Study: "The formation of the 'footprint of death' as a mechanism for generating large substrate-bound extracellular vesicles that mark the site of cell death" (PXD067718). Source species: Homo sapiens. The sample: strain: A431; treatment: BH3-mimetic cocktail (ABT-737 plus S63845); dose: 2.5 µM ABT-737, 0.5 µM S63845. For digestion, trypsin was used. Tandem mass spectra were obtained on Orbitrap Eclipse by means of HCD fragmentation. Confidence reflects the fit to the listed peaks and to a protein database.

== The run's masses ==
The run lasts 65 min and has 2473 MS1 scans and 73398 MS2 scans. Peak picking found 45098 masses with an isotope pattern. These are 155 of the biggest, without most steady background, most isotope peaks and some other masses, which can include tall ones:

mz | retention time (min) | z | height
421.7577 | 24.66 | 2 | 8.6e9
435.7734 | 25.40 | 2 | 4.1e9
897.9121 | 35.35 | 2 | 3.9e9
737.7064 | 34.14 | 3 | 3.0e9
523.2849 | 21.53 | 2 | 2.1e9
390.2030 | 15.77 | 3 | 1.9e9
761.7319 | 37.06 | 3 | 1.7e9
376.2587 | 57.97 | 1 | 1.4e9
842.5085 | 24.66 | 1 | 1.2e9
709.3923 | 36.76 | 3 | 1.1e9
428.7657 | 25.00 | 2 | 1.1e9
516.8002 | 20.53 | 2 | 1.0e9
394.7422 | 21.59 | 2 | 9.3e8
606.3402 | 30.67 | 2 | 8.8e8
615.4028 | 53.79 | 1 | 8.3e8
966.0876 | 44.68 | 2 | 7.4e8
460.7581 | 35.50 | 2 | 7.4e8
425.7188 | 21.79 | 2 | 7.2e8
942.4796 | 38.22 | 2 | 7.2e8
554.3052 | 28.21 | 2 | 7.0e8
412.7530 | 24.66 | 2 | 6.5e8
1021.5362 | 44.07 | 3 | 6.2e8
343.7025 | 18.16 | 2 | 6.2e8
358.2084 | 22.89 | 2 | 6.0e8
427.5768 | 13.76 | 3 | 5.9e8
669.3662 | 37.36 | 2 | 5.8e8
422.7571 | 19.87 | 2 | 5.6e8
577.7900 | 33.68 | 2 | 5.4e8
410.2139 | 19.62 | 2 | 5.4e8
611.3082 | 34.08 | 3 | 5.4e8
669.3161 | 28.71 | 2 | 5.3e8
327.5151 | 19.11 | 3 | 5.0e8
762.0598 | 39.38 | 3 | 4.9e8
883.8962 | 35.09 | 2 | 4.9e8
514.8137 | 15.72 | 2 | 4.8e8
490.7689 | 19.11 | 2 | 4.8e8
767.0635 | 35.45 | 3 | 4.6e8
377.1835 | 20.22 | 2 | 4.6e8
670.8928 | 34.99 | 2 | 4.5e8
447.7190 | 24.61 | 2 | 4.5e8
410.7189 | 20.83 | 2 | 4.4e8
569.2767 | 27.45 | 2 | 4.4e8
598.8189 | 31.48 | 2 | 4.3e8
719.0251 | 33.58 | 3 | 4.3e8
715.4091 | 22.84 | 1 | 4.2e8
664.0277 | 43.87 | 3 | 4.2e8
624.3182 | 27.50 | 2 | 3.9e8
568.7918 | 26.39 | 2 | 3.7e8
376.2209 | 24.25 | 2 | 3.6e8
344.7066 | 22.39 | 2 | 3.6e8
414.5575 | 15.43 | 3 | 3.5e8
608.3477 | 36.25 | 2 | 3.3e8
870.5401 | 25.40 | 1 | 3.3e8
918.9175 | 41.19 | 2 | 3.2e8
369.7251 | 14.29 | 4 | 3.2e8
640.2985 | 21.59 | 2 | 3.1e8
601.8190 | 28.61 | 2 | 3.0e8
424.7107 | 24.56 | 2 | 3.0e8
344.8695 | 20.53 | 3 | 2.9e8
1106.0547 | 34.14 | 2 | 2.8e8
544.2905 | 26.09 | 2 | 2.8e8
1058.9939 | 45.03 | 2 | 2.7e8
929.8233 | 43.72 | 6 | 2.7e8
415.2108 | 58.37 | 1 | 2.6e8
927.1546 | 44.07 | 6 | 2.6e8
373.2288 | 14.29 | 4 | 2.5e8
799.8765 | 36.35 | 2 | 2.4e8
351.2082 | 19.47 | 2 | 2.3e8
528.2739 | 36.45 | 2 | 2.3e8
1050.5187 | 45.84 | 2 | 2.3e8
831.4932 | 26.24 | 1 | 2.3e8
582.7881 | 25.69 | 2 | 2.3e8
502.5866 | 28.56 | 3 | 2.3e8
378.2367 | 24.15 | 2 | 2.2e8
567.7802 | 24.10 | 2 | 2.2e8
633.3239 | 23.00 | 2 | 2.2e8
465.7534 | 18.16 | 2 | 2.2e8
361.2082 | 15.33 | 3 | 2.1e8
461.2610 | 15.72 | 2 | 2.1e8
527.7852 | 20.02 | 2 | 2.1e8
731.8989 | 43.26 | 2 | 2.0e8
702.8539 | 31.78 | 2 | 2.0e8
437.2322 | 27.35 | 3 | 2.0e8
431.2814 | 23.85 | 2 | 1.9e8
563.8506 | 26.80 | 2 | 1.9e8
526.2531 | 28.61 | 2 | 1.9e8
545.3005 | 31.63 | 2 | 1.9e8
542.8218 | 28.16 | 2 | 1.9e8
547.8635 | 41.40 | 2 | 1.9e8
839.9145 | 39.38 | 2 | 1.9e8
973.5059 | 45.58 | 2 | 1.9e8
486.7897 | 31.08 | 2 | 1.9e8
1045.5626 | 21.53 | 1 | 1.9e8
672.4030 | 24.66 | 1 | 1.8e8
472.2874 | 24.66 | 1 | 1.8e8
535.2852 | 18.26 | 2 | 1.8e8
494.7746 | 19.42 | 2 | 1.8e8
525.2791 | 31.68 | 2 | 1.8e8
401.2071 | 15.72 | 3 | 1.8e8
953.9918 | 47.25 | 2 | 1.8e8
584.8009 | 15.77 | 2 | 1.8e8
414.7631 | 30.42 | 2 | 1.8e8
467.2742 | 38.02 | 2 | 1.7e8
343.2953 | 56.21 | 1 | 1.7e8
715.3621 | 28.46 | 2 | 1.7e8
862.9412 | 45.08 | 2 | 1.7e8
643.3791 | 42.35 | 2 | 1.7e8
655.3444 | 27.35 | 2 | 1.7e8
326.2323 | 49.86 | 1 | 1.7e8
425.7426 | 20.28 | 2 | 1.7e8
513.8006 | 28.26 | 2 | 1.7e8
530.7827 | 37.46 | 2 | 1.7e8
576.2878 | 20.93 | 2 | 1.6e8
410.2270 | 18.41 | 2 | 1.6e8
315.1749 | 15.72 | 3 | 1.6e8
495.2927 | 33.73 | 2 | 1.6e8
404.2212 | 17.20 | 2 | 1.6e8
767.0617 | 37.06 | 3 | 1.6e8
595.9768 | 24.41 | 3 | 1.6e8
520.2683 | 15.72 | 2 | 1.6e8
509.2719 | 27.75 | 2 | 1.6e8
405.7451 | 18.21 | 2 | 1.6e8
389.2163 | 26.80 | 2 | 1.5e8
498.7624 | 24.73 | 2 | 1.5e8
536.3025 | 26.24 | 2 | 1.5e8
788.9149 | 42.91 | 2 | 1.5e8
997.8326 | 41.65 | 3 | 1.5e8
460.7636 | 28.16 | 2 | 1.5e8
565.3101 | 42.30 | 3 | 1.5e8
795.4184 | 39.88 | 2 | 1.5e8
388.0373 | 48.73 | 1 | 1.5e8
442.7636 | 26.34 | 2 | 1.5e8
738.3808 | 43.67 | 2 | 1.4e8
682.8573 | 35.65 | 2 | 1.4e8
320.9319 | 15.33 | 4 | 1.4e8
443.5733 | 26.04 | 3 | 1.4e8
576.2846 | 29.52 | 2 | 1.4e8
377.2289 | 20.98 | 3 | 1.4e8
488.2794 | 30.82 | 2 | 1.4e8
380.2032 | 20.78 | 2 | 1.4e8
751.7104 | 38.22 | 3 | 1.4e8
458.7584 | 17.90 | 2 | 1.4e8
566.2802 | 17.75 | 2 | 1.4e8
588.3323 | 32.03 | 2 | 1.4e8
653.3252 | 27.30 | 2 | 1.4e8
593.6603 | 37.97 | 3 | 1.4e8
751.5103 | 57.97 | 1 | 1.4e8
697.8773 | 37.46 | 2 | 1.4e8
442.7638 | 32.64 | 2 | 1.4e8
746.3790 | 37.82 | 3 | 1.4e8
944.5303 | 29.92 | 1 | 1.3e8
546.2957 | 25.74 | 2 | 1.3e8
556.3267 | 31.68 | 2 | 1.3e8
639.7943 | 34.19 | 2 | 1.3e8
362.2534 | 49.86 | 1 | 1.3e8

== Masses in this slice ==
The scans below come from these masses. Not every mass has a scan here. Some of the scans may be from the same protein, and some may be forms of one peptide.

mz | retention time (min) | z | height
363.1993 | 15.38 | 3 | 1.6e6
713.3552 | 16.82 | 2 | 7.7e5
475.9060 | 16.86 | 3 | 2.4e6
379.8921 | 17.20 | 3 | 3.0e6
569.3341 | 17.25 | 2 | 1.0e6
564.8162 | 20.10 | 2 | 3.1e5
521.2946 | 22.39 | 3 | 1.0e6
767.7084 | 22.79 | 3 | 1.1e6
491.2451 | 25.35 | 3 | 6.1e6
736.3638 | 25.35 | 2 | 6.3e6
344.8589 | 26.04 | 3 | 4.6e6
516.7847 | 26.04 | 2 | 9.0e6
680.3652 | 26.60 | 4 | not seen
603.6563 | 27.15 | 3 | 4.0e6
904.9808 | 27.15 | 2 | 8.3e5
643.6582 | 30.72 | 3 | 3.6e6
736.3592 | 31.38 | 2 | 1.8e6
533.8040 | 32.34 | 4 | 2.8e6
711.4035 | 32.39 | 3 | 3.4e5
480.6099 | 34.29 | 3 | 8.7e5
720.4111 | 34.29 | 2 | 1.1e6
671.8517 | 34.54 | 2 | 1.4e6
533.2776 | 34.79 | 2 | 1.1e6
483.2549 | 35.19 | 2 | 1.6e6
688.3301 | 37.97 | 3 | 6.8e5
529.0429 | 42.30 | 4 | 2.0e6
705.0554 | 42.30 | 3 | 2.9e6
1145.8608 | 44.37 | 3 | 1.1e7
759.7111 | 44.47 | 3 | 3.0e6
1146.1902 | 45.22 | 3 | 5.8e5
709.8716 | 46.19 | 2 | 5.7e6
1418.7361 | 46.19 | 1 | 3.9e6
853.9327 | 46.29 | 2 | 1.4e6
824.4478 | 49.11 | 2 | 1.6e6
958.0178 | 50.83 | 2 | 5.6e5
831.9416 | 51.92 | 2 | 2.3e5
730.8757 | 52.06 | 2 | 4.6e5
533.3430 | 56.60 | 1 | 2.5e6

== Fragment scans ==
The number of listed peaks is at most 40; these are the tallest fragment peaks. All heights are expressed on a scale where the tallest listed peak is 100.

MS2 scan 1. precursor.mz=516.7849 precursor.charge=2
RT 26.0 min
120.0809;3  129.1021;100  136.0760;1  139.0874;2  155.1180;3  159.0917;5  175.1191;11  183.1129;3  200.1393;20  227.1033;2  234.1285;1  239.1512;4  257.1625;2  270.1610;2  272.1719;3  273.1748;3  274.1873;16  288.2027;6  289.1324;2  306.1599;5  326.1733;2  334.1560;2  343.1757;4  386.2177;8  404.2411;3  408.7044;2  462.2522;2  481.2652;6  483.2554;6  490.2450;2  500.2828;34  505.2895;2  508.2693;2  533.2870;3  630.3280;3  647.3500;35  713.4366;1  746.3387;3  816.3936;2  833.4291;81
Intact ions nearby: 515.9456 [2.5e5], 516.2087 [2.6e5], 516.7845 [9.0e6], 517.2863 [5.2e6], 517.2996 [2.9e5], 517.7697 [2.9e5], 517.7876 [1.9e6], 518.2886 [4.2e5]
Possible peptides:
1. AKWFPEVR | 99%
Protein: Ras-related C3 botulinum toxin substrate 2 (RAC2, P15153)
Fragment annotation:
120.0809 immonium F
159.0917 immonium W
175.1191 y1
183.1129 b2-NH3
200.1393 b2
227.1033 internal PE
257.1625 y2-NH3
274.1873 y2
306.1599 internal WF-CO
326.1733 internal PEV
334.1560 internal WF
386.2177 b3
408.7044 y6-NH3²⁺
462.2522 internal KWF
481.2652 y7²⁺
483.2554 y4-NH3
500.2828 y4
505.2895 a4
508.2693 precursor-NH3²⁺
533.2870 b4
647.3500 y5
833.4291 y6

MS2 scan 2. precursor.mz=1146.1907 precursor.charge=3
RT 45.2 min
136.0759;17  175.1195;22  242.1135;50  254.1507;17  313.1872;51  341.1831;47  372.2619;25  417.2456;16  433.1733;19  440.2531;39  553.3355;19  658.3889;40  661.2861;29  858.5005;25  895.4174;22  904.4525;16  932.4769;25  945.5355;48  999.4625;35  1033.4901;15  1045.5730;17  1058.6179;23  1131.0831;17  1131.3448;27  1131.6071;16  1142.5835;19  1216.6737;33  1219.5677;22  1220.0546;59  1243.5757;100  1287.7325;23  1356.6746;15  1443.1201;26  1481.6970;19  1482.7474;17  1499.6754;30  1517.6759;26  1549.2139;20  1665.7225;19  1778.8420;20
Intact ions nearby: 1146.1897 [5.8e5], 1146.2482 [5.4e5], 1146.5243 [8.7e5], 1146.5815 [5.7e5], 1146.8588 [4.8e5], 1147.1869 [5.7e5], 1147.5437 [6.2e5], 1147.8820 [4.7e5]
Possible peptides: no reliable match

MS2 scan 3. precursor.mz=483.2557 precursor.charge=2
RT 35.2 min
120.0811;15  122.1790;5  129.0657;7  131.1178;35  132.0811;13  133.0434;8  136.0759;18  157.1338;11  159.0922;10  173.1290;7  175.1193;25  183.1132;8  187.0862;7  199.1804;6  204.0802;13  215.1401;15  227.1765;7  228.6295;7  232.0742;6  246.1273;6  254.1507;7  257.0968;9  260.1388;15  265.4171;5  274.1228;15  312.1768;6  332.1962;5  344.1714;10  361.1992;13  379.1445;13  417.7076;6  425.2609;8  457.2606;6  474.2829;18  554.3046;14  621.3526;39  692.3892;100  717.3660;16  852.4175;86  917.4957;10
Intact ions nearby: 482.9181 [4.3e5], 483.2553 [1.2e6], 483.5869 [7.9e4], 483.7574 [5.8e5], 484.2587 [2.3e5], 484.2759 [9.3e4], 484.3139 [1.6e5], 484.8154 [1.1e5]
Possible peptides:
1. IC[Carbamidomethyl]AFLWR | 99%
Protein: Actin filament-associated protein 1-like 2 (AFAP1L2, Q8N4X5)
Fragment annotation:
120.0811 immonium F
133.0434 immonium C(cam)
159.0922 immonium W
175.1193 y1
204.0802 internal C[Carbamidomethyl]A-CO
232.0742 internal C[Carbamidomethyl]A
246.1273 a2
274.1228 b2
332.1962 internal AFL
344.1714 y2-NH3
361.1992 y2
379.1445 internal C[Carbamidomethyl]AF
457.2606 y3-NH3
474.2829 y3
621.3526 y4
692.3892 y5
852.4175 y6

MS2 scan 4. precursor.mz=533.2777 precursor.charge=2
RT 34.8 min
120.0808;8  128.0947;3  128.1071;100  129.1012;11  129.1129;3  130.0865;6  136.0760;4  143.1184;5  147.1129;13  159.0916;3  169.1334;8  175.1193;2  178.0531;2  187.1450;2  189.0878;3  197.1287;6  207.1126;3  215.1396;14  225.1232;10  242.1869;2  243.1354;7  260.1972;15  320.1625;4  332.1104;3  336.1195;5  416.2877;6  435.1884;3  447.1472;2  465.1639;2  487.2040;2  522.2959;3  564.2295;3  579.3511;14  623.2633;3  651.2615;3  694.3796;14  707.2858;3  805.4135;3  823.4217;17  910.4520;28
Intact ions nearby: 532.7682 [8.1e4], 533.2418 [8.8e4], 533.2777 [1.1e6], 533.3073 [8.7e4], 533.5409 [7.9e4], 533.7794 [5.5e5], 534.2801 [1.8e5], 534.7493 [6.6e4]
Possible peptides:
1. [Acetyl]-LSEDYGVLK | 85%
2. none of these | 15%
Protein: Peroxiredoxin-2 (PRDX2, P32119)
Fragment annotation:
128.1071 a1
129.1012 y1-H2O
130.0865 y1-NH3
136.0760 immonium Y
147.1129 y1
215.1396 a2
225.1232 b2-H2O
242.1869 y2-H2O
243.1354 b2
260.1972 y2
320.1625 internal YGV
332.1104 internal SED
336.1195 internal DYG
416.2877 y4
435.1884 internal DYGV
465.1639 internal EDYG
487.2040 b4
579.3511 y5
694.3796 y6
707.2858 b6
805.4135 y7-H2O
823.4217 y7
910.4520 y8

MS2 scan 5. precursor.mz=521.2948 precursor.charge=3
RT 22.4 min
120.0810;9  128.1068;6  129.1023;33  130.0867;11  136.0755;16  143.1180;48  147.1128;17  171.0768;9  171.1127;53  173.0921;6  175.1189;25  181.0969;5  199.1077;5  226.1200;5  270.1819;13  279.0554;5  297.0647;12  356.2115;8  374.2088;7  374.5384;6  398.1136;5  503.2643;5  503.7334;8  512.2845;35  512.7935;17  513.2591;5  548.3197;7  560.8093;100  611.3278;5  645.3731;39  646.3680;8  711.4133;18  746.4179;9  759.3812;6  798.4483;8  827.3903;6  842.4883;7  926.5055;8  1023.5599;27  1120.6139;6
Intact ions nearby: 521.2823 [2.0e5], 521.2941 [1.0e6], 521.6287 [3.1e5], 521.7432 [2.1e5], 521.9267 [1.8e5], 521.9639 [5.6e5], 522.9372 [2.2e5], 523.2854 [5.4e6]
Possible peptides:
1. AVVATPPGASPPVKDR | 99%
Protein: Actin filament-associated protein 1-like 2 (AFAP1L2, Q8N4X5)
Fragment annotation:
143.1180 a2
171.1127 b2
173.0921 internal AT
175.1189 y1
181.0969 internal TP-H2O
199.1077 internal TP
226.1200 internal PGA
270.1819 b3
356.2115 y6²⁺
512.2845 y10²⁺
560.8093 y11²⁺
611.3278 y12²⁺
711.4133 y6
746.4179 b9-H2O
798.4483 y7
926.5055 y9
1023.5599 y10
1120.6139 y11

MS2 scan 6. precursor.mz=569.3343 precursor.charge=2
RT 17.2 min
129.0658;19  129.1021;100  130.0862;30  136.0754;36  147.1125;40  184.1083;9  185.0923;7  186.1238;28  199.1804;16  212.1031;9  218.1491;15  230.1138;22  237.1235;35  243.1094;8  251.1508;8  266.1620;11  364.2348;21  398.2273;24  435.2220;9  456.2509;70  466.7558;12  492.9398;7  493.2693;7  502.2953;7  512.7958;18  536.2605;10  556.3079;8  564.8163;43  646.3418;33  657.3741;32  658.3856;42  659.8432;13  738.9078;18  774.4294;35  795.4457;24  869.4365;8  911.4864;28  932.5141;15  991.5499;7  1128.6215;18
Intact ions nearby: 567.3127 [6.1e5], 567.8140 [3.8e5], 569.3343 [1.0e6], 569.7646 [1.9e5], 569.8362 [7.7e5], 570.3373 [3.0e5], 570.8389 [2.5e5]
Possible peptides:
1. ILHKGEELAK | 99%
Protein: Actin filament-associated protein 1-like 2 (AFAP1L2, Q8N4X5)
Fragment annotation:
129.1021 y1-H2O
130.0862 y1-NH3
147.1125 y1
199.1804 a2
218.1491 y2
364.2348 b3
456.2509 y8²⁺
512.7958 y9²⁺
646.3418 y6
774.4294 y7
911.4864 y8
991.5499 b9
Likely interfering peptide: GATYGKPVHHGVNQLK (3+, m/z 569.31): b2 129.0658, b3 230.1138, y4 502.2953, y6 658.3856, y7 795.4457, y10 1128.6215

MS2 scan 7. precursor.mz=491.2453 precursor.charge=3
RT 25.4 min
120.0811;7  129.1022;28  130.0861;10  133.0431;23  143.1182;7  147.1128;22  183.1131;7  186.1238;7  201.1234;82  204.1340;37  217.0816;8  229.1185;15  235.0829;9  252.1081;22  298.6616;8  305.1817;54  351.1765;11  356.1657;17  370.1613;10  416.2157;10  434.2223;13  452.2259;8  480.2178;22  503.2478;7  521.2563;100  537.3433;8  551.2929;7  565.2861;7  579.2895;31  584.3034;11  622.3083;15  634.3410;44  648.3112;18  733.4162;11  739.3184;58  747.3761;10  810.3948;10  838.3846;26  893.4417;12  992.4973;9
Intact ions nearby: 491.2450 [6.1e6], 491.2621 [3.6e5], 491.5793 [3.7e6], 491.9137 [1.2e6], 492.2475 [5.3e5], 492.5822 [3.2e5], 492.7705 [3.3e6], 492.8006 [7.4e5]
Possible peptides:
1. DLNHVC[Carbamidomethyl]VISETGK | 99%
Protein: Hypoxanthine-guanine phosphoribosyltransferase (HPRT1, P00492)
Fragment annotation:
129.1022 y1-H2O
130.0861 y1-NH3
133.0431 immonium C(cam)
147.1128 y1
186.1238 y2-H2O
201.1234 a2
204.1340 y2
217.0816 internal SE
229.1185 b2
252.1081 internal NH
305.1817 y3
351.1765 internal NHV
370.1613 b6²⁺
416.2157 y4-H2O
434.2223 y4
452.2259 a4
480.2178 b4
503.2478 y5-H2O
521.2563 y5
551.2929 a5
565.2861 y10²⁺
579.2895 b5
622.3083 y11²⁺
634.3410 y6
733.4162 y7
739.3184 b6
810.3948 a7
838.3846 b7
893.4417 y8
992.4973 y9

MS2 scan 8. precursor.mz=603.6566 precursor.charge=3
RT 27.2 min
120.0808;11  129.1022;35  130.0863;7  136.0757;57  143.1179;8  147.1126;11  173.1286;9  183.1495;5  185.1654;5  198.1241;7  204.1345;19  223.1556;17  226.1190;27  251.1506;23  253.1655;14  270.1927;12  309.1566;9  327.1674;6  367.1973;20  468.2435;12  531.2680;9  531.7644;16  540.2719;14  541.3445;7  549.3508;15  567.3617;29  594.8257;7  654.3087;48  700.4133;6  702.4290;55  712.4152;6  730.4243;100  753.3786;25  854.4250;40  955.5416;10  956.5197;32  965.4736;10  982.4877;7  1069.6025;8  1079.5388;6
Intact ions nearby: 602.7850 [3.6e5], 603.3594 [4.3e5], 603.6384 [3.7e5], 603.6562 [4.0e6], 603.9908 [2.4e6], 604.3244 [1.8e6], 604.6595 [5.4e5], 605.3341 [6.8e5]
Possible peptides:
1. LRPLSYPQTVGETYGK | 99%
Protein: Isoform B of Ras-related C3 botulinum toxin substrate 1 (RAC1, P63000-2)
Fragment annotation:
129.1022 y1-H2O
130.0863 y1-NH3
136.0757 immonium Y
147.1126 y1
198.1241 internal PQ-CO
204.1345 y2
226.1190 internal PQ
253.1655 b2-NH3
270.1927 b2
309.1566 internal PQT-H2O
327.1674 internal PQT
367.1973 y3
468.2435 y4
531.2680 y10-H2O²⁺
531.7644 y10-NH3²⁺
540.2719 y10²⁺
549.3508 b5-H2O
567.3617 b5
654.3087 y6
702.4290 a6
712.4152 b6-H2O
730.4243 b6
753.3786 y7
854.4250 y8
955.5416 b8
982.4877 y9
1079.5388 y10

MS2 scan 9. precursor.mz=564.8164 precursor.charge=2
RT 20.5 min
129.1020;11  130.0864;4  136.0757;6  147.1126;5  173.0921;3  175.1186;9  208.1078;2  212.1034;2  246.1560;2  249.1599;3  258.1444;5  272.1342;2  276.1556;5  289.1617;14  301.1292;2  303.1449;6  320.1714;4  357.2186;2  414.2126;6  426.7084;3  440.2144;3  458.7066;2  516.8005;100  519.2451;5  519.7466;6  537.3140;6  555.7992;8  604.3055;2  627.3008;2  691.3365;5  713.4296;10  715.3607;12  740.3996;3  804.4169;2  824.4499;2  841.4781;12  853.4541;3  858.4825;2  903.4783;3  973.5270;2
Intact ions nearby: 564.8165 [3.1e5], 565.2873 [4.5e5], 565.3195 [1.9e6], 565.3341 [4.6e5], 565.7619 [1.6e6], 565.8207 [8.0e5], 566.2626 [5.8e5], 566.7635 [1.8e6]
Possible peptides:
1. KEEEKPLQK | 60%
2. none of these | 40%
Protein: Telomere-associated protein RIF1 (RIF1, Q5UIP0), if the peptide is right
Fragment annotation:
129.1020 y1-H2O
130.0864 y1-NH3
147.1126 y1
258.1444 b2
627.3008 b5-NH3

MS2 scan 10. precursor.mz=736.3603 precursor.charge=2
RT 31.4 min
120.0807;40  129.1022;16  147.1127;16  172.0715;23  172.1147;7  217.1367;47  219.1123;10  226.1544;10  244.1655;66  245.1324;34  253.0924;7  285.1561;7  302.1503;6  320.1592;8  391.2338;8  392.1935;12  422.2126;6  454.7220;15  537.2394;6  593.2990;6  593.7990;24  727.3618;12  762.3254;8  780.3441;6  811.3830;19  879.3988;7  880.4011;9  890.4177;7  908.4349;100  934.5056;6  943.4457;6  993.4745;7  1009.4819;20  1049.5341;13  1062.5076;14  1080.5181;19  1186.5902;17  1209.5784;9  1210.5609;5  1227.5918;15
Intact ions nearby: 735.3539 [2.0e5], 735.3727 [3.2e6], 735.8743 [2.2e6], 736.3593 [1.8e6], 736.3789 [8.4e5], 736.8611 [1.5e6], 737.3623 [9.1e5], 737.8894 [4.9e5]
Possible peptides:
1. MLFATPPSSTYEK | 99%
Protein: Regulator of microtubule dynamics protein 1 (RMDN1, Q96DB5)
Fragment annotation:
120.0807 immonium F
129.1022 y1-H2O
147.1127 y1
217.1367 a2
219.1123 internal FA
245.1324 b2
302.1503 internal FAT-H2O
320.1592 internal FAT
454.7220 y8²⁺
727.3618 precursor-H2O²⁺
811.3830 y7
890.4177 y8-H2O
908.4349 y8
1009.4819 y9
1062.5076 y10-H2O
1080.5181 y10
1209.5784 y11-H2O
1210.5609 y11-NH3
1227.5918 y11
Likely interfering peptide: NGIHDLDNISFPK (2+, m/z 735.37): b2 172.0715, y2 244.1655, b3 285.1561, y3 391.2338, b4 422.2126, b5 537.2394, b8 879.3988

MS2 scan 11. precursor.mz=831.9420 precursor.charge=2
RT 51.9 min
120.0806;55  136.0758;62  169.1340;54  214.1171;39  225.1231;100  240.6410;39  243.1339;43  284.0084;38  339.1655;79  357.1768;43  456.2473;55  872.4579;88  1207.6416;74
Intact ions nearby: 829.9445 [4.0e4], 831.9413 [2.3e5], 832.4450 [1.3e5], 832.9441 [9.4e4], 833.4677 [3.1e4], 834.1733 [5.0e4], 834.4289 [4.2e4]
Possible peptides:
1. [Acetyl]-VTNVEWLLDALYGK | 40%
2. none of these | 60%
Protein: Apoptosis-associated speck-like protein containing a CARD (PYCARD, Q9ULZ3), if the peptide is right
Fragment annotation:
136.0758 immonium Y
214.1171 internal NV
225.1231 b2-H2O
243.1339 b2
339.1655 b3-H2O
357.1768 b3
456.2473 b4
1207.6416 y10

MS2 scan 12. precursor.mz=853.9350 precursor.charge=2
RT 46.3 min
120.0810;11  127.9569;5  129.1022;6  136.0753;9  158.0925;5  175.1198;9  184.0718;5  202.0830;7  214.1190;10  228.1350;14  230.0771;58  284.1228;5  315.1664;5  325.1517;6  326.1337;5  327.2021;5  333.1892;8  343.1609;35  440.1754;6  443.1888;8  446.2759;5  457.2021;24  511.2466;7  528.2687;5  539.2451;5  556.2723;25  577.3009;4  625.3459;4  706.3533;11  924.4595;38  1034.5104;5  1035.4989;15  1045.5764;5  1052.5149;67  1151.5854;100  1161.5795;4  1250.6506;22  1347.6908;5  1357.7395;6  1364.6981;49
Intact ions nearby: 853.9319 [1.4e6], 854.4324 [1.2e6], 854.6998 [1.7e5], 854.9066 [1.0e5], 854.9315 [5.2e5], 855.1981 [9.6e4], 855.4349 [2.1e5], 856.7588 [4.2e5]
Possible peptides:
1. NDINVVQAFEMLASR | 90%
Protein: Ras-related protein Rab-7b (RAB7B, Q96AH8)
Fragment annotation:
120.0810 immonium F
158.0925 y1-NH3
175.1198 y1
202.0830 a2
214.1190 internal NV
228.1350 internal IN
230.0771 b2
315.1664 a3
325.1517 b3-H2O
326.1337 b3-NH3
327.2021 internal INV
333.1892 y3
343.1609 b3
440.1754 b4-NH3
446.2759 y4
457.2021 b4
539.2451 b5-NH3
556.2723 b5
706.3533 y6
924.4595 y8
1034.5104 y9-H2O
1035.4989 y9-NH3
1052.5149 y9
1151.5854 y10
1250.6506 y11
1364.6981 y12

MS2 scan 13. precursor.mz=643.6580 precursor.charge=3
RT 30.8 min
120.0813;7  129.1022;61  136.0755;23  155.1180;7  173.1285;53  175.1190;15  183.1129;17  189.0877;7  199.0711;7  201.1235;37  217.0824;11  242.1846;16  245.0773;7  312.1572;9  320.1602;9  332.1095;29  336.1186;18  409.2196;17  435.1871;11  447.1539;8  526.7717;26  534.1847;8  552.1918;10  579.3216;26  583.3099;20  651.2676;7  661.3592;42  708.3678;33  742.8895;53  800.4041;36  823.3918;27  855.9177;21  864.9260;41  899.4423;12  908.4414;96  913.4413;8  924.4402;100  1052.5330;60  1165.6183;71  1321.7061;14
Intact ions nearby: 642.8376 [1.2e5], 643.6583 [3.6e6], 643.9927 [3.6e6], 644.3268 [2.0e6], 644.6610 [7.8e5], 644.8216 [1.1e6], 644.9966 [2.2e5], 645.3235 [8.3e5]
Possible peptides:
1. LSEDYGVLKTDEGIAYR | 99%
Protein: Peroxiredoxin-2 (PRDX2, P32119)
Fragment annotation:
136.0755 immonium Y
173.1285 a2
175.1190 y1
183.1129 b2-H2O
189.0877 internal SE-CO
199.0711 internal SE-H2O
201.1235 b2
217.0824 internal SE
242.1846 internal LK
245.0773 internal ED
312.1572 b3-H2O
320.1602 internal YGV
332.1095 internal SED
336.1186 internal DYG
409.2196 y3
435.1871 internal DYGV
526.7717 y9²⁺
579.3216 y5
583.3099 y10²⁺
661.3592 y12²⁺
708.3678 y6
742.8895 y13²⁺
800.4041 y14²⁺
823.3918 y7
855.9177 y15-H2O²⁺
864.9260 y15²⁺
899.4423 y16-H2O²⁺
908.4414 y16²⁺
924.4402 y8
1052.5330 y9
1165.6183 y10
1321.7061 y12

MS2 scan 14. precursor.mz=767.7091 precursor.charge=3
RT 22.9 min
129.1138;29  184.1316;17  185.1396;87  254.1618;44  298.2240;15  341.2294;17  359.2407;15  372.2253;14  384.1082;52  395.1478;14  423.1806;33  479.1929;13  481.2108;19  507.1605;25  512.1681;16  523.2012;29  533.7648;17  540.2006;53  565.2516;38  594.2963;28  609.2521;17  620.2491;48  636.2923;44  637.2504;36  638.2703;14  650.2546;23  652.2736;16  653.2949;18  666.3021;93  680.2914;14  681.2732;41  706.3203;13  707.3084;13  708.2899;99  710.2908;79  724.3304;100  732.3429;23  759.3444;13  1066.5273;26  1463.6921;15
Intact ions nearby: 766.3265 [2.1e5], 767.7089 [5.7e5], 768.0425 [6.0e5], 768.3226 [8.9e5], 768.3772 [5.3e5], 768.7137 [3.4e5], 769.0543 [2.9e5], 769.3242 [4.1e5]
Possible peptides:
1. APEEQGLLPNGEPSQHSSAPQK | 60%
2. none of these | 40%
Protein: Actin filament-associated protein 1-like 2 (AFAP1L2, Q8N4X5), if the peptide is right
Fragment annotation:
372.2253 y3
533.7648 y10²⁺
732.3429 y14²⁺
1066.5273 y10
1463.6921 y14

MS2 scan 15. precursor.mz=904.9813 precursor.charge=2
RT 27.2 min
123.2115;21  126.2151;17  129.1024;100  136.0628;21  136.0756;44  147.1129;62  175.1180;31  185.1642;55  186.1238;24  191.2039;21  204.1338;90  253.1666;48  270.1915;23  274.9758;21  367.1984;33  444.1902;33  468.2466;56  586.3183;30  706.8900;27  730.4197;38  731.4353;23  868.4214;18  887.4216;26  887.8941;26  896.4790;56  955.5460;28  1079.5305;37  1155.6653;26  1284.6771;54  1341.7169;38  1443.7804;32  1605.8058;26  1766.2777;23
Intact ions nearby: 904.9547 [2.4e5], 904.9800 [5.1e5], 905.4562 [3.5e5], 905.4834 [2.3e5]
The same neutral mass as scan 8, at another charge and at about the same time. Recurring here: scan 8's b2, b6, b8, y1, y2, y3, y4 and y10.
Possible peptides:
1. LRPLSYPQTVGETYGK | 99%
Protein: Isoform B of Ras-related C3 botulinum toxin substrate 1 (RAC1, P63000-2)
Fragment annotation:
129.1024 y1-H2O
136.0756 immonium Y
147.1129 y1
186.1238 y2-H2O
204.1338 y2
253.1666 b2-NH3
270.1915 b2
367.1984 y3
468.2466 y4
730.4197 b6
896.4790 precursor-NH3²⁺
955.5460 b8
1079.5305 y10
1155.6653 b10
1341.7169 b12
1605.8058 b14

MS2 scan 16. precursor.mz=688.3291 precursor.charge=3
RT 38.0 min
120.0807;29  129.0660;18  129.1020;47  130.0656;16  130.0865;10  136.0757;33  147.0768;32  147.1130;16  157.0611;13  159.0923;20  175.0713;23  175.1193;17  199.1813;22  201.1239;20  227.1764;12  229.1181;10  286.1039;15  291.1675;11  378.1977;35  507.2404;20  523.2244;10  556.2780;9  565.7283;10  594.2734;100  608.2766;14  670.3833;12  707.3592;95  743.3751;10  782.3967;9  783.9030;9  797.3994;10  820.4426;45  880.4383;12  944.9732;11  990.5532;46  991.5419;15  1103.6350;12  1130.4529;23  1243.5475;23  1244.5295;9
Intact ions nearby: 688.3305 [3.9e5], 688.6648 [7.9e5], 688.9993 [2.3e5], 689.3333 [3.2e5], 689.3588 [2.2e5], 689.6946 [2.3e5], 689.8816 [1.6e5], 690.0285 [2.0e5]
Possible peptides:
1. SSEEM[Oxidation]GHWLGLLLSESGSK | 99%
Protein: Actin filament-associated protein 1-like 2 (AFAP1L2, Q8N4X5)
Fragment annotation:
129.1020 y1-H2O
130.0865 y1-NH3
147.0768 a2
147.1130 y1
157.0611 b2-H2O
159.0923 immonium W
175.0713 b2
199.1813 internal LL-CO
201.1239 internal LS
227.1764 internal LL
286.1039 b3-H2O
291.1675 y3
378.1977 y4
507.2404 y5
565.7283 b10²⁺
594.2734 y6
707.3592 y7
820.4426 y8
880.4383 y16²⁺
944.9732 y17²⁺
990.5532 y10
1103.6350 y11
1130.4529 b10
1243.5475 b11

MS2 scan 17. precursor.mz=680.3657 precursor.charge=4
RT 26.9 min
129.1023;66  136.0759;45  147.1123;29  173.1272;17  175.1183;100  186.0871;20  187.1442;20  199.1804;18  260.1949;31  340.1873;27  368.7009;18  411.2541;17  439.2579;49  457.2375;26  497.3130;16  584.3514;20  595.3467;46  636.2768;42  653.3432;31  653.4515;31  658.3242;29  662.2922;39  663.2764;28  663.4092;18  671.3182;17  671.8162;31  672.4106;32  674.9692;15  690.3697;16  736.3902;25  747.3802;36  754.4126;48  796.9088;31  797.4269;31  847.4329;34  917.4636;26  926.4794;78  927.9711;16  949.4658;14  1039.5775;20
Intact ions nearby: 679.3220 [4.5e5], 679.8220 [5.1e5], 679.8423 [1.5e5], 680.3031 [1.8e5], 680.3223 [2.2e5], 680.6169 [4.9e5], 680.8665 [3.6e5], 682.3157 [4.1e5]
Possible peptides:
1. KAEAGPVTLGTTVDTTHLENVSPRPK | 90%
Protein: Actin filament-associated protein 1-like 2 (AFAP1L2, Q8N4X5)
Fragment annotation:
129.1023 y1-H2O
147.1123 y1
368.7009 b8-H2O²⁺
411.2541 internal PVTL
457.2375 b5
497.3130 y4
584.3514 y5
736.3902 b8-H2O
747.3802 y13²⁺
754.4126 b8
796.9088 y14²⁺
797.4269 y23³⁺
847.4329 y15²⁺
917.4636 y17-H2O²⁺
926.4794 y17²⁺
1039.5775 y9

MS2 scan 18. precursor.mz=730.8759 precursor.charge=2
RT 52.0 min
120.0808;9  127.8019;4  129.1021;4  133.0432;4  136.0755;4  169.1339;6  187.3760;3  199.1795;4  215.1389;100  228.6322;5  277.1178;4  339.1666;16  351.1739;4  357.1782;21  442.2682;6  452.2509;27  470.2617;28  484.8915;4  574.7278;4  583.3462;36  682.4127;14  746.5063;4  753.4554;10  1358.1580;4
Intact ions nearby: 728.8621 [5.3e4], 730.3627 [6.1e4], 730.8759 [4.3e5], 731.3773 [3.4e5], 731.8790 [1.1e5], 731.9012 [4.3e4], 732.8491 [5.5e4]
Possible peptides:
1. [Acetyl]-LGGSLIVAFEGC[Carbamidomethyl]PV | 40%
2. none of these | 60%
Protein: Destrin (DSTN, P60981), if the peptide is right
Fragment annotation:
120.0808 immonium F
133.0432 immonium C(cam)
215.1389 y2
277.1178 internal FE
339.1666 b4-H2O
357.1782 b4
442.2682 a5
452.2509 b5-H2O
470.2617 b5
583.3462 b6
682.4127 b7
753.4554 b8

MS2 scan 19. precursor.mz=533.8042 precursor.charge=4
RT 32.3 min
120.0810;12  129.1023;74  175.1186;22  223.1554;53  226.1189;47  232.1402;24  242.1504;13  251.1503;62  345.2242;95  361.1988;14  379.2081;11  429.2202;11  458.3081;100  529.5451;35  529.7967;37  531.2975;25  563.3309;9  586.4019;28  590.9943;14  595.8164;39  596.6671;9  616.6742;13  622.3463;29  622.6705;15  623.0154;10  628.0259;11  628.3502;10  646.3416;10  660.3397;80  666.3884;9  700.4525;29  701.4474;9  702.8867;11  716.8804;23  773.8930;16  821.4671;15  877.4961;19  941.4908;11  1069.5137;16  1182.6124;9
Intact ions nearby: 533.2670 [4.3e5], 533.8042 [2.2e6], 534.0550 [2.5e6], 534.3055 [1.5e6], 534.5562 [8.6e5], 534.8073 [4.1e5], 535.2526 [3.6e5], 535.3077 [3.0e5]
Possible peptides:
1. HLQLAIRNDEELNKLLGR | 99%
Protein: Histone H2A type 1-B/E (H2AC4, P04908) (or a close relative)
Fragment annotation:
175.1186 y1
223.1554 a2
232.1402 y2
242.1504 internal LQ
251.1503 b2
345.2242 y3
361.1988 b3-H2O
379.2081 b3
458.3081 y4
529.5451 precursor-NH3⁴⁺
529.7967 precursor-NH3⁴⁺ iso1
531.2975 b9²⁺
563.3309 b5
586.4019 y5
595.8164 b10²⁺
596.6671 b15³⁺
628.0259 y16³⁺
660.3397 b11²⁺
700.4525 y6
716.8804 b12²⁺
773.8930 b13²⁺
877.4961 y15²⁺

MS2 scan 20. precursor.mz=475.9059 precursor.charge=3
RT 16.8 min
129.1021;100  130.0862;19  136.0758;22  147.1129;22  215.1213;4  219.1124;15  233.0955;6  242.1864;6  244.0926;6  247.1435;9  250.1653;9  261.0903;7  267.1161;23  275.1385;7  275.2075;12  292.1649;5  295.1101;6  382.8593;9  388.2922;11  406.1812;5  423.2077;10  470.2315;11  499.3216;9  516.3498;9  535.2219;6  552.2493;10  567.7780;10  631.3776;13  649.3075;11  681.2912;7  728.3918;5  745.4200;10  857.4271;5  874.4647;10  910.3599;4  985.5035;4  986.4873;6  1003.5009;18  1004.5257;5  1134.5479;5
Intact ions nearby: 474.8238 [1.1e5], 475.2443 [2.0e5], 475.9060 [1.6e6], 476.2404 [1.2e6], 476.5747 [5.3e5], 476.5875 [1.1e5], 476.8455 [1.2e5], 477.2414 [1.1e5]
Possible peptides:
1. KYMEENDQLKK | 99%
Protein: B-cell receptor-associated protein 31 (BCAP31, P51572)
Fragment annotation:
129.1021 y1-H2O
130.0862 y1-NH3
136.0758 immonium Y
147.1129 y1
233.0955 internal ME-CO
242.1864 internal LK
244.0926 internal EN
250.1653 y4-NH3²⁺
261.0903 internal ME
267.1161 internal YM-CO
275.1385 b2-NH3
275.2075 y2
292.1649 b2
295.1101 internal YM
388.2922 y3
406.1812 b3-NH3
423.2077 b3
470.2315 precursor-NH3³⁺
499.3216 y4-NH3
516.3498 y4
535.2219 b4-NH3
552.2493 b4
567.7780 y9²⁺
631.3776 y5
649.3075 y10²⁺
681.2912 b5
728.3918 y6-NH3
745.4200 y6
874.4647 y7
910.3599 b7
985.5035 y8-H2O
986.4873 y8-NH3
1003.5009 y8
1134.5479 y9

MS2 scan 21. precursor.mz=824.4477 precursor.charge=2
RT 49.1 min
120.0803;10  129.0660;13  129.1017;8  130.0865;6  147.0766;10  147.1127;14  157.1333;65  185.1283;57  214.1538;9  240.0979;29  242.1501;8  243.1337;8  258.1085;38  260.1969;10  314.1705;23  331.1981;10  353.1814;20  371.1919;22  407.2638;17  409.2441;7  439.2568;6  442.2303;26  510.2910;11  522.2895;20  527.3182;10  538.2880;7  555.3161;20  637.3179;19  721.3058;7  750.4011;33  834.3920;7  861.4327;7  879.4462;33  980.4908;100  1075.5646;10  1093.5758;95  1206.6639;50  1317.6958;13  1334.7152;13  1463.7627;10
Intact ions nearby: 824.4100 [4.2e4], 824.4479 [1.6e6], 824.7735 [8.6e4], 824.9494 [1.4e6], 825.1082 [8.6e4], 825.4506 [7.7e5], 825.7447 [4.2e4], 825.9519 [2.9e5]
Possible peptides:
1. ALEQLLTELDDFLK | 99%
Protein: Actin filament-associated protein 1-like 2 (AFAP1L2, Q8N4X5)
Fragment annotation:
120.0803 immonium F
129.1017 y1-H2O
130.0865 y1-NH3
147.1127 y1
157.1333 a2
185.1283 b2
214.1538 internal QL-CO
240.0979 internal EQ-H2O
242.1501 internal QL
243.1337 internal LE
258.1085 internal EQ
260.1969 y2
314.1705 b3
353.1814 internal LEQ-H2O
371.1919 internal LEQ
407.2638 y3
442.2303 b4
522.2895 y4
527.3182 a5
538.2880 b5-NH3
555.3161 b5
637.3179 y5
750.4011 y6
861.4327 y7-H2O
879.4462 y7
980.4908 y8
1075.5646 y9-H2O
1093.5758 y9
1206.6639 y10
1317.6958 y11-NH3
1334.7152 y11
1463.7627 y12

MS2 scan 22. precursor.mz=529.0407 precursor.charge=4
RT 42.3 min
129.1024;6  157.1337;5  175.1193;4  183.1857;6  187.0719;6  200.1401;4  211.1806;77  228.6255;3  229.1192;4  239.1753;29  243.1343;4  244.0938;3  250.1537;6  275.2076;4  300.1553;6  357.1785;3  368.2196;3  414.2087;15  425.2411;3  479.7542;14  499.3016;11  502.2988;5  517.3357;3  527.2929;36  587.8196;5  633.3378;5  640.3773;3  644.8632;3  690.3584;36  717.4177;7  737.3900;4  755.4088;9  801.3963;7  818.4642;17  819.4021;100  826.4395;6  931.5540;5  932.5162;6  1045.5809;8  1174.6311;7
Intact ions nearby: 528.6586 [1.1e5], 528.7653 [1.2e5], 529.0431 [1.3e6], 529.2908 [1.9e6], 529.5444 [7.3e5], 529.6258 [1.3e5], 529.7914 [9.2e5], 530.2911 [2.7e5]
Possible peptides:
1. ARDAILDALENLTAEELKK | 99%
Protein: Apoptosis-associated speck-like protein containing a CARD (PYCARD, Q9ULZ3)
Fragment annotation:
129.1024 y1-H2O
275.2076 y2
300.1553 internal DAI
357.1785 internal LEN
414.2087 b4
499.3016 a5
517.3357 y4
527.2929 b5
587.8196 y10²⁺
640.3773 b6
690.3584 b13-NH3²⁺
717.4177 y6
737.3900 y13²⁺
755.4088 b7
818.4642 y7
826.4395 b8
931.5540 y8
1045.5809 y9
1174.6311 y10

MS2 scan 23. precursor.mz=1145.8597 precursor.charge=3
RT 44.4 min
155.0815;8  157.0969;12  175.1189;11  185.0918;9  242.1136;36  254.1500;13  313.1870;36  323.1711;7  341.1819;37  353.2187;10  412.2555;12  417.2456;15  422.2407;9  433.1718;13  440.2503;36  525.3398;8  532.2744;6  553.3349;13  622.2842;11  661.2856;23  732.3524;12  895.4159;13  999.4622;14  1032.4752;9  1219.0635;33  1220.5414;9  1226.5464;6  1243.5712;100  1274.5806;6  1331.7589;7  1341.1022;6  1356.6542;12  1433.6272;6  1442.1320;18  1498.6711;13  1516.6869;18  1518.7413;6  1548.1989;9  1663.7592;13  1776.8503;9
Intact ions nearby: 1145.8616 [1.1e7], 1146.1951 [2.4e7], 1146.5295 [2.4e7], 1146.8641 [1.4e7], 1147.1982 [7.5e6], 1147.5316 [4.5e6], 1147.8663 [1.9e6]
Possible peptides:
1. SPGVVISDDEPGYDLDLFC[Carbamidomethyl]IPNHYAEDLER | 99%
Protein: Hypoxanthine-guanine phosphoribosyltransferase (HPRT1, P00492)
Fragment annotation:
155.0815 internal PG
157.0969 a2
175.1189 y1
185.0918 b2
242.1136 b3
254.1500 internal PGV
313.1870 a4
323.1711 b4-H2O
341.1819 b4
353.2187 internal PGVV
412.2555 a5
417.2456 y3
422.2407 b5-H2O
433.1718 internal PGYD
440.2503 b5
525.3398 a6
532.2744 y4
553.3349 b6
622.2842 y10²⁺
661.2856 internal PGYDLD
732.3524 y6
895.4159 y7
999.4622 b10
1032.4752 y8
1219.0635 y20²⁺
1226.5464 y10-NH3
1243.5712 y10
1274.5806 y21-H2O²⁺
1341.1022 y22²⁺
1356.6542 y11
1442.1320 y24²⁺
1498.6711 y25²⁺
1516.6869 y12
1548.1989 y26²⁺
1663.7592 y13
1776.8503 y14

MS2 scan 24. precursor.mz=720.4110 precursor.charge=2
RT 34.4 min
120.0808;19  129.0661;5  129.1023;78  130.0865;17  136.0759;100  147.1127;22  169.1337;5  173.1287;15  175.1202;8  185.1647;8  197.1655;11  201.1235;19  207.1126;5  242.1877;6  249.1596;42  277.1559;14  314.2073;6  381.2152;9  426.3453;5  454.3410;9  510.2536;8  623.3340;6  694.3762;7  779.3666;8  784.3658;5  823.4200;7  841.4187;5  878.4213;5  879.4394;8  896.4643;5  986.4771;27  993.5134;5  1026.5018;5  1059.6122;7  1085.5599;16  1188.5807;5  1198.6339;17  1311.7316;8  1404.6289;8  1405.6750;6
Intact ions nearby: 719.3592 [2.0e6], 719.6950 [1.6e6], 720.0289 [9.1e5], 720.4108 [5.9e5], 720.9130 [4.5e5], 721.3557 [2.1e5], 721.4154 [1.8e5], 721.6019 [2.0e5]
Possible peptides:
1. KLLVYEALEYAK | 99%
Protein: Regulator of microtubule dynamics protein 1 (RMDN1, Q96DB5)
Fragment annotation:
129.1023 y1-H2O
130.0865 y1-NH3
136.0759 immonium Y
147.1127 y1
201.1235 y2-NH3
242.1877 b2
381.2152 y3
426.3453 a4
454.3410 b4
510.2536 y4
623.3340 y5
694.3762 y6
823.4200 y7
986.4771 y8
1059.6122 b9
1085.5599 y9
1198.6339 y10
1311.7316 y11

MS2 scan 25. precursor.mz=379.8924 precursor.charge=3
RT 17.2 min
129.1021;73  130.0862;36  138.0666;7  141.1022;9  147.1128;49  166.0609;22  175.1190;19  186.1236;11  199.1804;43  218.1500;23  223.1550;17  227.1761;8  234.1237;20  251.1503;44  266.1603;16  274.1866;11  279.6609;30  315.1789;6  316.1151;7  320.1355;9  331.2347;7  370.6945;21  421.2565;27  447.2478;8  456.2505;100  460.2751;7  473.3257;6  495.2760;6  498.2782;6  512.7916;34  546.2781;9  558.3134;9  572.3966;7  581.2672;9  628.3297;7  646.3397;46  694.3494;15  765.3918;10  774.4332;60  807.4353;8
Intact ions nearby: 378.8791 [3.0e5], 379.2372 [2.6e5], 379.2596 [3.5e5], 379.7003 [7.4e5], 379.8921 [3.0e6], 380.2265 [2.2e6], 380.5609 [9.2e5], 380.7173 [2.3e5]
The same neutral mass as scan 6, at another charge and at about the same time. Recurring here: scan 6's y1, y2, y6, y7, y8²⁺ and y9²⁺.
Possible peptides:
1. ILHKGEELAK | 99%
Protein: Actin filament-associated protein 1-like 2 (AFAP1L2, Q8N4X5)
Fragment annotation:
129.1021 y1-H2O
130.0862 y1-NH3
147.1128 y1
186.1236 internal KG
199.1804 a2
218.1500 y2
223.1550 internal LH-CO
227.1761 b2
251.1503 internal LH
266.1603 internal HK
316.1151 internal GEE
331.2347 y3
447.2478 y8-H2O²⁺
456.2505 y8²⁺
460.2751 y4
512.7916 y9²⁺
628.3297 y6-H2O
646.3397 y6
774.4332 y7
807.4353 b7

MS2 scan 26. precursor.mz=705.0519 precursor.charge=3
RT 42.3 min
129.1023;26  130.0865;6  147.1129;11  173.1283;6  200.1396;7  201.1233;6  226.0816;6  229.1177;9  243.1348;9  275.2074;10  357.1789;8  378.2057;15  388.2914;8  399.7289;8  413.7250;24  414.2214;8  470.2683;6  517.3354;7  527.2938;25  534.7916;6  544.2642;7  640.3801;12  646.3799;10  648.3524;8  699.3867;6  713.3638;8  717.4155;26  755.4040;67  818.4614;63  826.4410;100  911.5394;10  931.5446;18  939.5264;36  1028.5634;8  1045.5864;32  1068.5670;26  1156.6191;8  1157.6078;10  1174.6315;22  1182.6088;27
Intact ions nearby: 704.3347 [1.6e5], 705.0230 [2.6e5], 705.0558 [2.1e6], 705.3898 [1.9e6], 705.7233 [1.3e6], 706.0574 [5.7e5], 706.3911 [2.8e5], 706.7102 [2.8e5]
Same neutral mass as scan 22, in a different charge state and at about the same time. The peaks in common include scan 22's b8, y2, y4, y6, y7, y8, y9 and y10.
Possible peptides:
1. ARDAILDALENLTAEELKK | 99%
Protein: Apoptosis-associated speck-like protein containing a CARD (PYCARD, Q9ULZ3)
Fragment annotation:
129.1023 y1-H2O
130.0865 y1-NH3
147.1129 y1
201.1233 internal LD-CO
229.1177 internal LD
243.1348 internal LE
275.2074 y2
357.1789 internal LEN
378.2057 b7²⁺
388.2914 y3
413.7250 b8²⁺
470.2683 b9²⁺
517.3354 y4
527.2938 b5
534.7916 b10²⁺
640.3801 b6
646.3799 y5
648.3524 b12²⁺
699.3867 precursor-NH3³⁺
717.4155 y6
755.4040 b7
818.4614 y7
826.4410 b8
931.5446 y8
939.5264 b9
1028.5634 y9-NH3
1045.5864 y9
1068.5670 b10
1156.6191 y10-H2O
1157.6078 y10-NH3
1174.6315 y10
1182.6088 b11

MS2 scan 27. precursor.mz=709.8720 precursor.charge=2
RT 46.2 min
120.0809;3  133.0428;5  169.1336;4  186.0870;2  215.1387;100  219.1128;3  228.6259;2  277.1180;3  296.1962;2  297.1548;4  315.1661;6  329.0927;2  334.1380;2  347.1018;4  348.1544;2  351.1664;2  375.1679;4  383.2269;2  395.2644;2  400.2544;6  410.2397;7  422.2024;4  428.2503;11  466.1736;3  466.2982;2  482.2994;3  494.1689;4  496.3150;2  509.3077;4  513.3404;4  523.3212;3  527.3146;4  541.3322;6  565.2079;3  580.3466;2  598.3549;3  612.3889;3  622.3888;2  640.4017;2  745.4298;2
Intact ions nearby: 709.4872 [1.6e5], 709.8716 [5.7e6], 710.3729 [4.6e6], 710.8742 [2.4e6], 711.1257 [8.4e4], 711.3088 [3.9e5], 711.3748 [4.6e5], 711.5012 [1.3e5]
Possible peptides:
1. LGGSLIVAFEGC[Carbamidomethyl]PV | 90%
Protein: Destrin (DSTN, P60981)
Fragment annotation:
120.0809 immonium F
133.0428 immonium C(cam)
215.1387 y2
219.1128 internal AF
277.1180 internal FE
297.1548 b4-H2O
315.1661 b4
329.0927 internal EGC[Carbamidomethyl]-H2O
334.1380 internal FEG
347.1018 internal EGC[Carbamidomethyl]
348.1544 internal AFE
375.1679 y3
400.2544 a5
410.2397 b5-H2O
428.2503 b5
494.1689 internal FEGC[Carbamidomethyl]
513.3404 a6
523.3212 b6-H2O
541.3322 b6
622.3888 b7-H2O
640.4017 b7

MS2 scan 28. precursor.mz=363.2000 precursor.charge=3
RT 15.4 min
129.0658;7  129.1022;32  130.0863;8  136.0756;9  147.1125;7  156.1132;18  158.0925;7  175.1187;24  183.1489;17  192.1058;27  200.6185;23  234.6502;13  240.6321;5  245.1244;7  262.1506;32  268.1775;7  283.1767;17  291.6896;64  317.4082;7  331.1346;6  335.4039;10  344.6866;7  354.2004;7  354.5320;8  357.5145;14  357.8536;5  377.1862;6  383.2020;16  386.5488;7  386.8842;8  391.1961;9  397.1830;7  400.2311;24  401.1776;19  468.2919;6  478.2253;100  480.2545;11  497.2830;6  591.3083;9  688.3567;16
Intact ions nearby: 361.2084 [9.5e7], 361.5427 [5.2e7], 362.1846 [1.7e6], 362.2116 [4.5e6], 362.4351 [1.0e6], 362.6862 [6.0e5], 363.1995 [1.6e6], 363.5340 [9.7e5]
Possible peptides:
1. KRDPISESR | 99%
Protein: Frizzled-6 (FZD6, O60353)
Fragment annotation:
158.0925 y1-NH3
175.1187 y1
192.1058 b3-NH3²⁺
200.6185 b3²⁺
240.6321 b4-NH3²⁺
245.1244 y2-NH3
262.1506 y2
268.1775 b2-NH3
344.6866 y6²⁺
383.2020 b3-NH3
391.1961 y3
400.2311 b3
478.2253 y4
480.2545 y8²⁺
497.2830 b4
591.3083 y5
688.3567 y6

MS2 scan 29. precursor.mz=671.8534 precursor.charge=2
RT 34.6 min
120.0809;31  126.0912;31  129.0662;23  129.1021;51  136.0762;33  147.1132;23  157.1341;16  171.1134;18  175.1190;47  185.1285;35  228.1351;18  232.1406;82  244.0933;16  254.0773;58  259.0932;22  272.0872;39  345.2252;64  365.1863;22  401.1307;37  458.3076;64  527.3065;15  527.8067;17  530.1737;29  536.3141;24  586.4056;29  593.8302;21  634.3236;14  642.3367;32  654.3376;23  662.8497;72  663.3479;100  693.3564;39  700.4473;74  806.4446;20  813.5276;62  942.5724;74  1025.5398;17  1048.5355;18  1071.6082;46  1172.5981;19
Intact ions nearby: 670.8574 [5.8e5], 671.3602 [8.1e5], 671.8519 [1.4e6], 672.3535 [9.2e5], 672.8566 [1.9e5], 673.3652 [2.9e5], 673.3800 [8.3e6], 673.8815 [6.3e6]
Against scan 19, this peptide measures about 789.50 Da lighter. The peaks in common include that scan's y1, y2, y3, y4, y5 and y6.
Possible peptides:
1. [Acetyl]-NDEELNKLLGR | 90%
Protein: Histone H2A type 1-B/E (H2AC4, P04908) (or a close relative)
Fragment annotation:
129.0662 a1
171.1134 internal LG
175.1190 y1
228.1351 internal LN
232.1406 y2
244.0933 a2
254.0773 b2-H2O
259.0932 internal EE
272.0872 b2
345.2252 y3
401.1307 b3
458.3076 y4
527.3065 y9-H2O²⁺
527.8067 y9-NH3²⁺
530.1737 b4
536.3141 y9²⁺
586.4056 y5
593.8302 y10²⁺
662.8497 precursor-H2O²⁺
663.3479 precursor-NH3²⁺
700.4473 y6
813.5276 y7
942.5724 y8
1071.6082 y9

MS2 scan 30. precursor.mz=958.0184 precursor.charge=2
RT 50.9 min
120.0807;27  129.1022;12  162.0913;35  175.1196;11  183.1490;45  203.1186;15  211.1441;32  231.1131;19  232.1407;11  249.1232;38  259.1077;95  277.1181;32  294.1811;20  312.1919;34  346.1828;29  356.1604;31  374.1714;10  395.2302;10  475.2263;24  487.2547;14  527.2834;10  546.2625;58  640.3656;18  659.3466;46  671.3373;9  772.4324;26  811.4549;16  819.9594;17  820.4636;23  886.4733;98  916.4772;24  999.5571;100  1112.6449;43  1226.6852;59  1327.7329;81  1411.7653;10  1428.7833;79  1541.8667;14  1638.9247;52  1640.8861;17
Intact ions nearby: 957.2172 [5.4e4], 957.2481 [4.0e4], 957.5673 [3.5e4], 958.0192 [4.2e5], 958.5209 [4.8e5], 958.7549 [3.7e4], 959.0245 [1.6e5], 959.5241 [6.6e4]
Possible peptides:
1. [Acetyl]-FSPLTTNLINLLAENGR | 85%
2. none of these | 15%
Protein: ATP synthase peripheral stalk subunit OSCP, mitochondrial (ATP5PO, P48047)
Fragment annotation:
120.0807 immonium F
162.0913 a1
175.1196 y1
183.1490 internal PL-CO
211.1441 internal PL
232.1407 y2
249.1232 a2
259.1077 b2-H2O
277.1181 b2
294.1811 internal PLT-H2O
312.1919 internal PLT
346.1828 y3
356.1604 b3-H2O
374.1714 b3
475.2263 y4
487.2547 b4
527.2834 internal PLTTN
546.2625 y5
640.3656 internal PLTTNL
659.3466 y6
671.3373 b6-H2O
772.4324 y7
811.4549 y15-NH3²⁺
819.9594 y15²⁺
820.4636 y15²⁺ iso1
886.4733 y8
916.4772 b8
999.5571 y9
1112.6449 y10
1226.6852 y11
1327.7329 y12
1411.7653 y13-NH3
1428.7833 y13
1541.8667 y14
1638.9247 y15

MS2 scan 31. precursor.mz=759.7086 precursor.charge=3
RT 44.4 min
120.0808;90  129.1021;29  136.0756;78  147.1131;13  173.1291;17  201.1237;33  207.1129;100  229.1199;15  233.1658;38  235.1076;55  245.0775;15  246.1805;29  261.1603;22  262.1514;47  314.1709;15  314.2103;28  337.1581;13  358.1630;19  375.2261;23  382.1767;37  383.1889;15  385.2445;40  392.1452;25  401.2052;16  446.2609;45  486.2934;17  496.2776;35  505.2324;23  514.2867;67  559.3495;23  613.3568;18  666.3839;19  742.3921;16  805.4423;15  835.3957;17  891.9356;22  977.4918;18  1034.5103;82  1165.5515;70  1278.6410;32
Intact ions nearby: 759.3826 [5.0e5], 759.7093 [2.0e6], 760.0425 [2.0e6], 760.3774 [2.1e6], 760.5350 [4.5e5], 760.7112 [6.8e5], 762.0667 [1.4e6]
Possible peptides:
1. AYFILDEFLMGGDVQDTSKK | 99%
Protein: AP-1 complex subunit sigma-1A (AP1S1, P61966)
Fragment annotation:
120.0808 immonium F
129.1021 y1-H2O
136.0756 immonium Y
147.1131 y1
201.1237 internal LD-CO
207.1129 a2
229.1199 internal LD
233.1658 internal FI-CO
235.1076 b2
245.0775 internal DE
261.1603 internal FI
358.1630 internal LDE
382.1767 b3
392.1452 internal DEF
446.2609 y4-NH3
505.2324 internal LDEF
805.4423 y7
835.3957 y15²⁺
891.9356 y16²⁺
977.4918 y9
1034.5103 y10
1165.5515 y11
1278.6410 y12

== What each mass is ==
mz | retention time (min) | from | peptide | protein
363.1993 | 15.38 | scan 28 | KRDPISESR | FZD6
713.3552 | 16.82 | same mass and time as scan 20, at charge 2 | KYMEENDQLKK | BCAP31
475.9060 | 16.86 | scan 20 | KYMEENDQLKK | BCAP31
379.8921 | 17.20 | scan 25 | ILHKGEELAK | AFAP1L2
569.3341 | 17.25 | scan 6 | ILHKGEELAK | AFAP1L2
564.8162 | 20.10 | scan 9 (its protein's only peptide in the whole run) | KEEEKPLQK (uncertain) | RIF1, if the peptide is right (rests on one peptide)
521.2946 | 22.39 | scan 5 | AVVATPPGASPPVKDR | AFAP1L2
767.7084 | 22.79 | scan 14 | APEEQGLLPNGEPSQHSSAPQK (uncertain) | AFAP1L2, if the peptide is right
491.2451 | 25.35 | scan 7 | DLNHVC[Carbamidomethyl]VISETGK | HPRT1
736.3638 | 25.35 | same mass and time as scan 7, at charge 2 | DLNHVC[Carbamidomethyl]VISETGK | HPRT1
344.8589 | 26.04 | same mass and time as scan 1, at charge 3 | AKWFPEVR | RAC2
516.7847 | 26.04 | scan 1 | AKWFPEVR | RAC2
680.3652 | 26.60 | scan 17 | KAEAGPVTLGTTVDTTHLENVSPRPK | AFAP1L2
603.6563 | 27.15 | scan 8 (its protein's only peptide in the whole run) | LRPLSYPQTVGETYGK | RAC1 (rests on one peptide)
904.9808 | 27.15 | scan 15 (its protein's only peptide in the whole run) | LRPLSYPQTVGETYGK | RAC1 (rests on one peptide)
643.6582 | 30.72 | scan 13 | LSEDYGVLKTDEGIAYR | PRDX2
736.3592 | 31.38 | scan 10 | MLFATPPSSTYEK | RMDN1
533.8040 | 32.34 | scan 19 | HLQLAIRNDEELNKLLGR | H2AC4 (or a close relative)
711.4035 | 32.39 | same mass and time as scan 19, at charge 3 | HLQLAIRNDEELNKLLGR | H2AC4 (or a close relative)
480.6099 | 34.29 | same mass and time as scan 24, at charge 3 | KLLVYEALEYAK | RMDN1
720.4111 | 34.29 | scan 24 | KLLVYEALEYAK | RMDN1
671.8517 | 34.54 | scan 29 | [Acetyl]-NDEELNKLLGR | H2AC4 (or a close relative)
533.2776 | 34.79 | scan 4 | [Acetyl]-LSEDYGVLK | PRDX2
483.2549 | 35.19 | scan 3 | IC[Carbamidomethyl]AFLWR | AFAP1L2
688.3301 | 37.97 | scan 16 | SSEEM[Oxidation]GHWLGLLLSESGSK | AFAP1L2
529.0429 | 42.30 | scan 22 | ARDAILDALENLTAEELKK | PYCARD
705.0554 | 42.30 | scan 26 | ARDAILDALENLTAEELKK | PYCARD
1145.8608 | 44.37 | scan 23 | SPGVVISDDEPGYDLDLFC[Carbamidomethyl]IPNHYAEDLER | HPRT1
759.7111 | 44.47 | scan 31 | AYFILDEFLMGGDVQDTSKK | AP1S1
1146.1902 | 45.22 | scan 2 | unassigned | -
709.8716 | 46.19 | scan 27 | LGGSLIVAFEGC[Carbamidomethyl]PV | DSTN
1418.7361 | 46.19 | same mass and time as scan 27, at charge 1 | LGGSLIVAFEGC[Carbamidomethyl]PV | DSTN
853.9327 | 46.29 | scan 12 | NDINVVQAFEMLASR | RAB7B
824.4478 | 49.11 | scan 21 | ALEQLLTELDDFLK | AFAP1L2
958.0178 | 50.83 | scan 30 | [Acetyl]-FSPLTTNLINLLAENGR | ATP5PO
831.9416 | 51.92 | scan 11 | [Acetyl]-VTNVEWLLDALYGK (only a guess) | PYCARD, if the peptide is right
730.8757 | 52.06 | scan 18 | [Acetyl]-LGGSLIVAFEGC[Carbamidomethyl]PV (only a guess) | DSTN, if the peptide is right
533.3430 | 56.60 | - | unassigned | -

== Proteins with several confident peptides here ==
- Scans 3, 5, 6, 16, 17, 21 and 25: 6 peptides of Actin filament-associated protein 1-like 2 (AFAP1L2, Q8N4X5). These scans cover residues 6-19, 178-184, 417-426, 431-449, 631-646 and 746-771 of its 818 residues. Scan 14 may belong here too.
- Scans 4 and 13: 2 peptides of Peroxiredoxin-2 (PRDX2, P32119). These scans cover residues 111-127 of its 198 residues.
- Scans 7 and 23: 2 peptides of Hypoxanthine-guanine phosphoribosyltransferase (HPRT1, P00492). These scans cover residues 5-34 and 201-213 of its 218 residues.
- Scans 10 and 24: 2 peptides of Regulator of microtubule dynamics protein 1 (RMDN1, Q96DB5). These scans cover residues 140-151 and 231-243 of its 314 residues.
- Scans 19 and 29: 2 peptides of Histone H2A type 1-B/E (H2AC4, P04908). These scans cover residues 83-100 of its 130 residues. Each could also come from a close relative.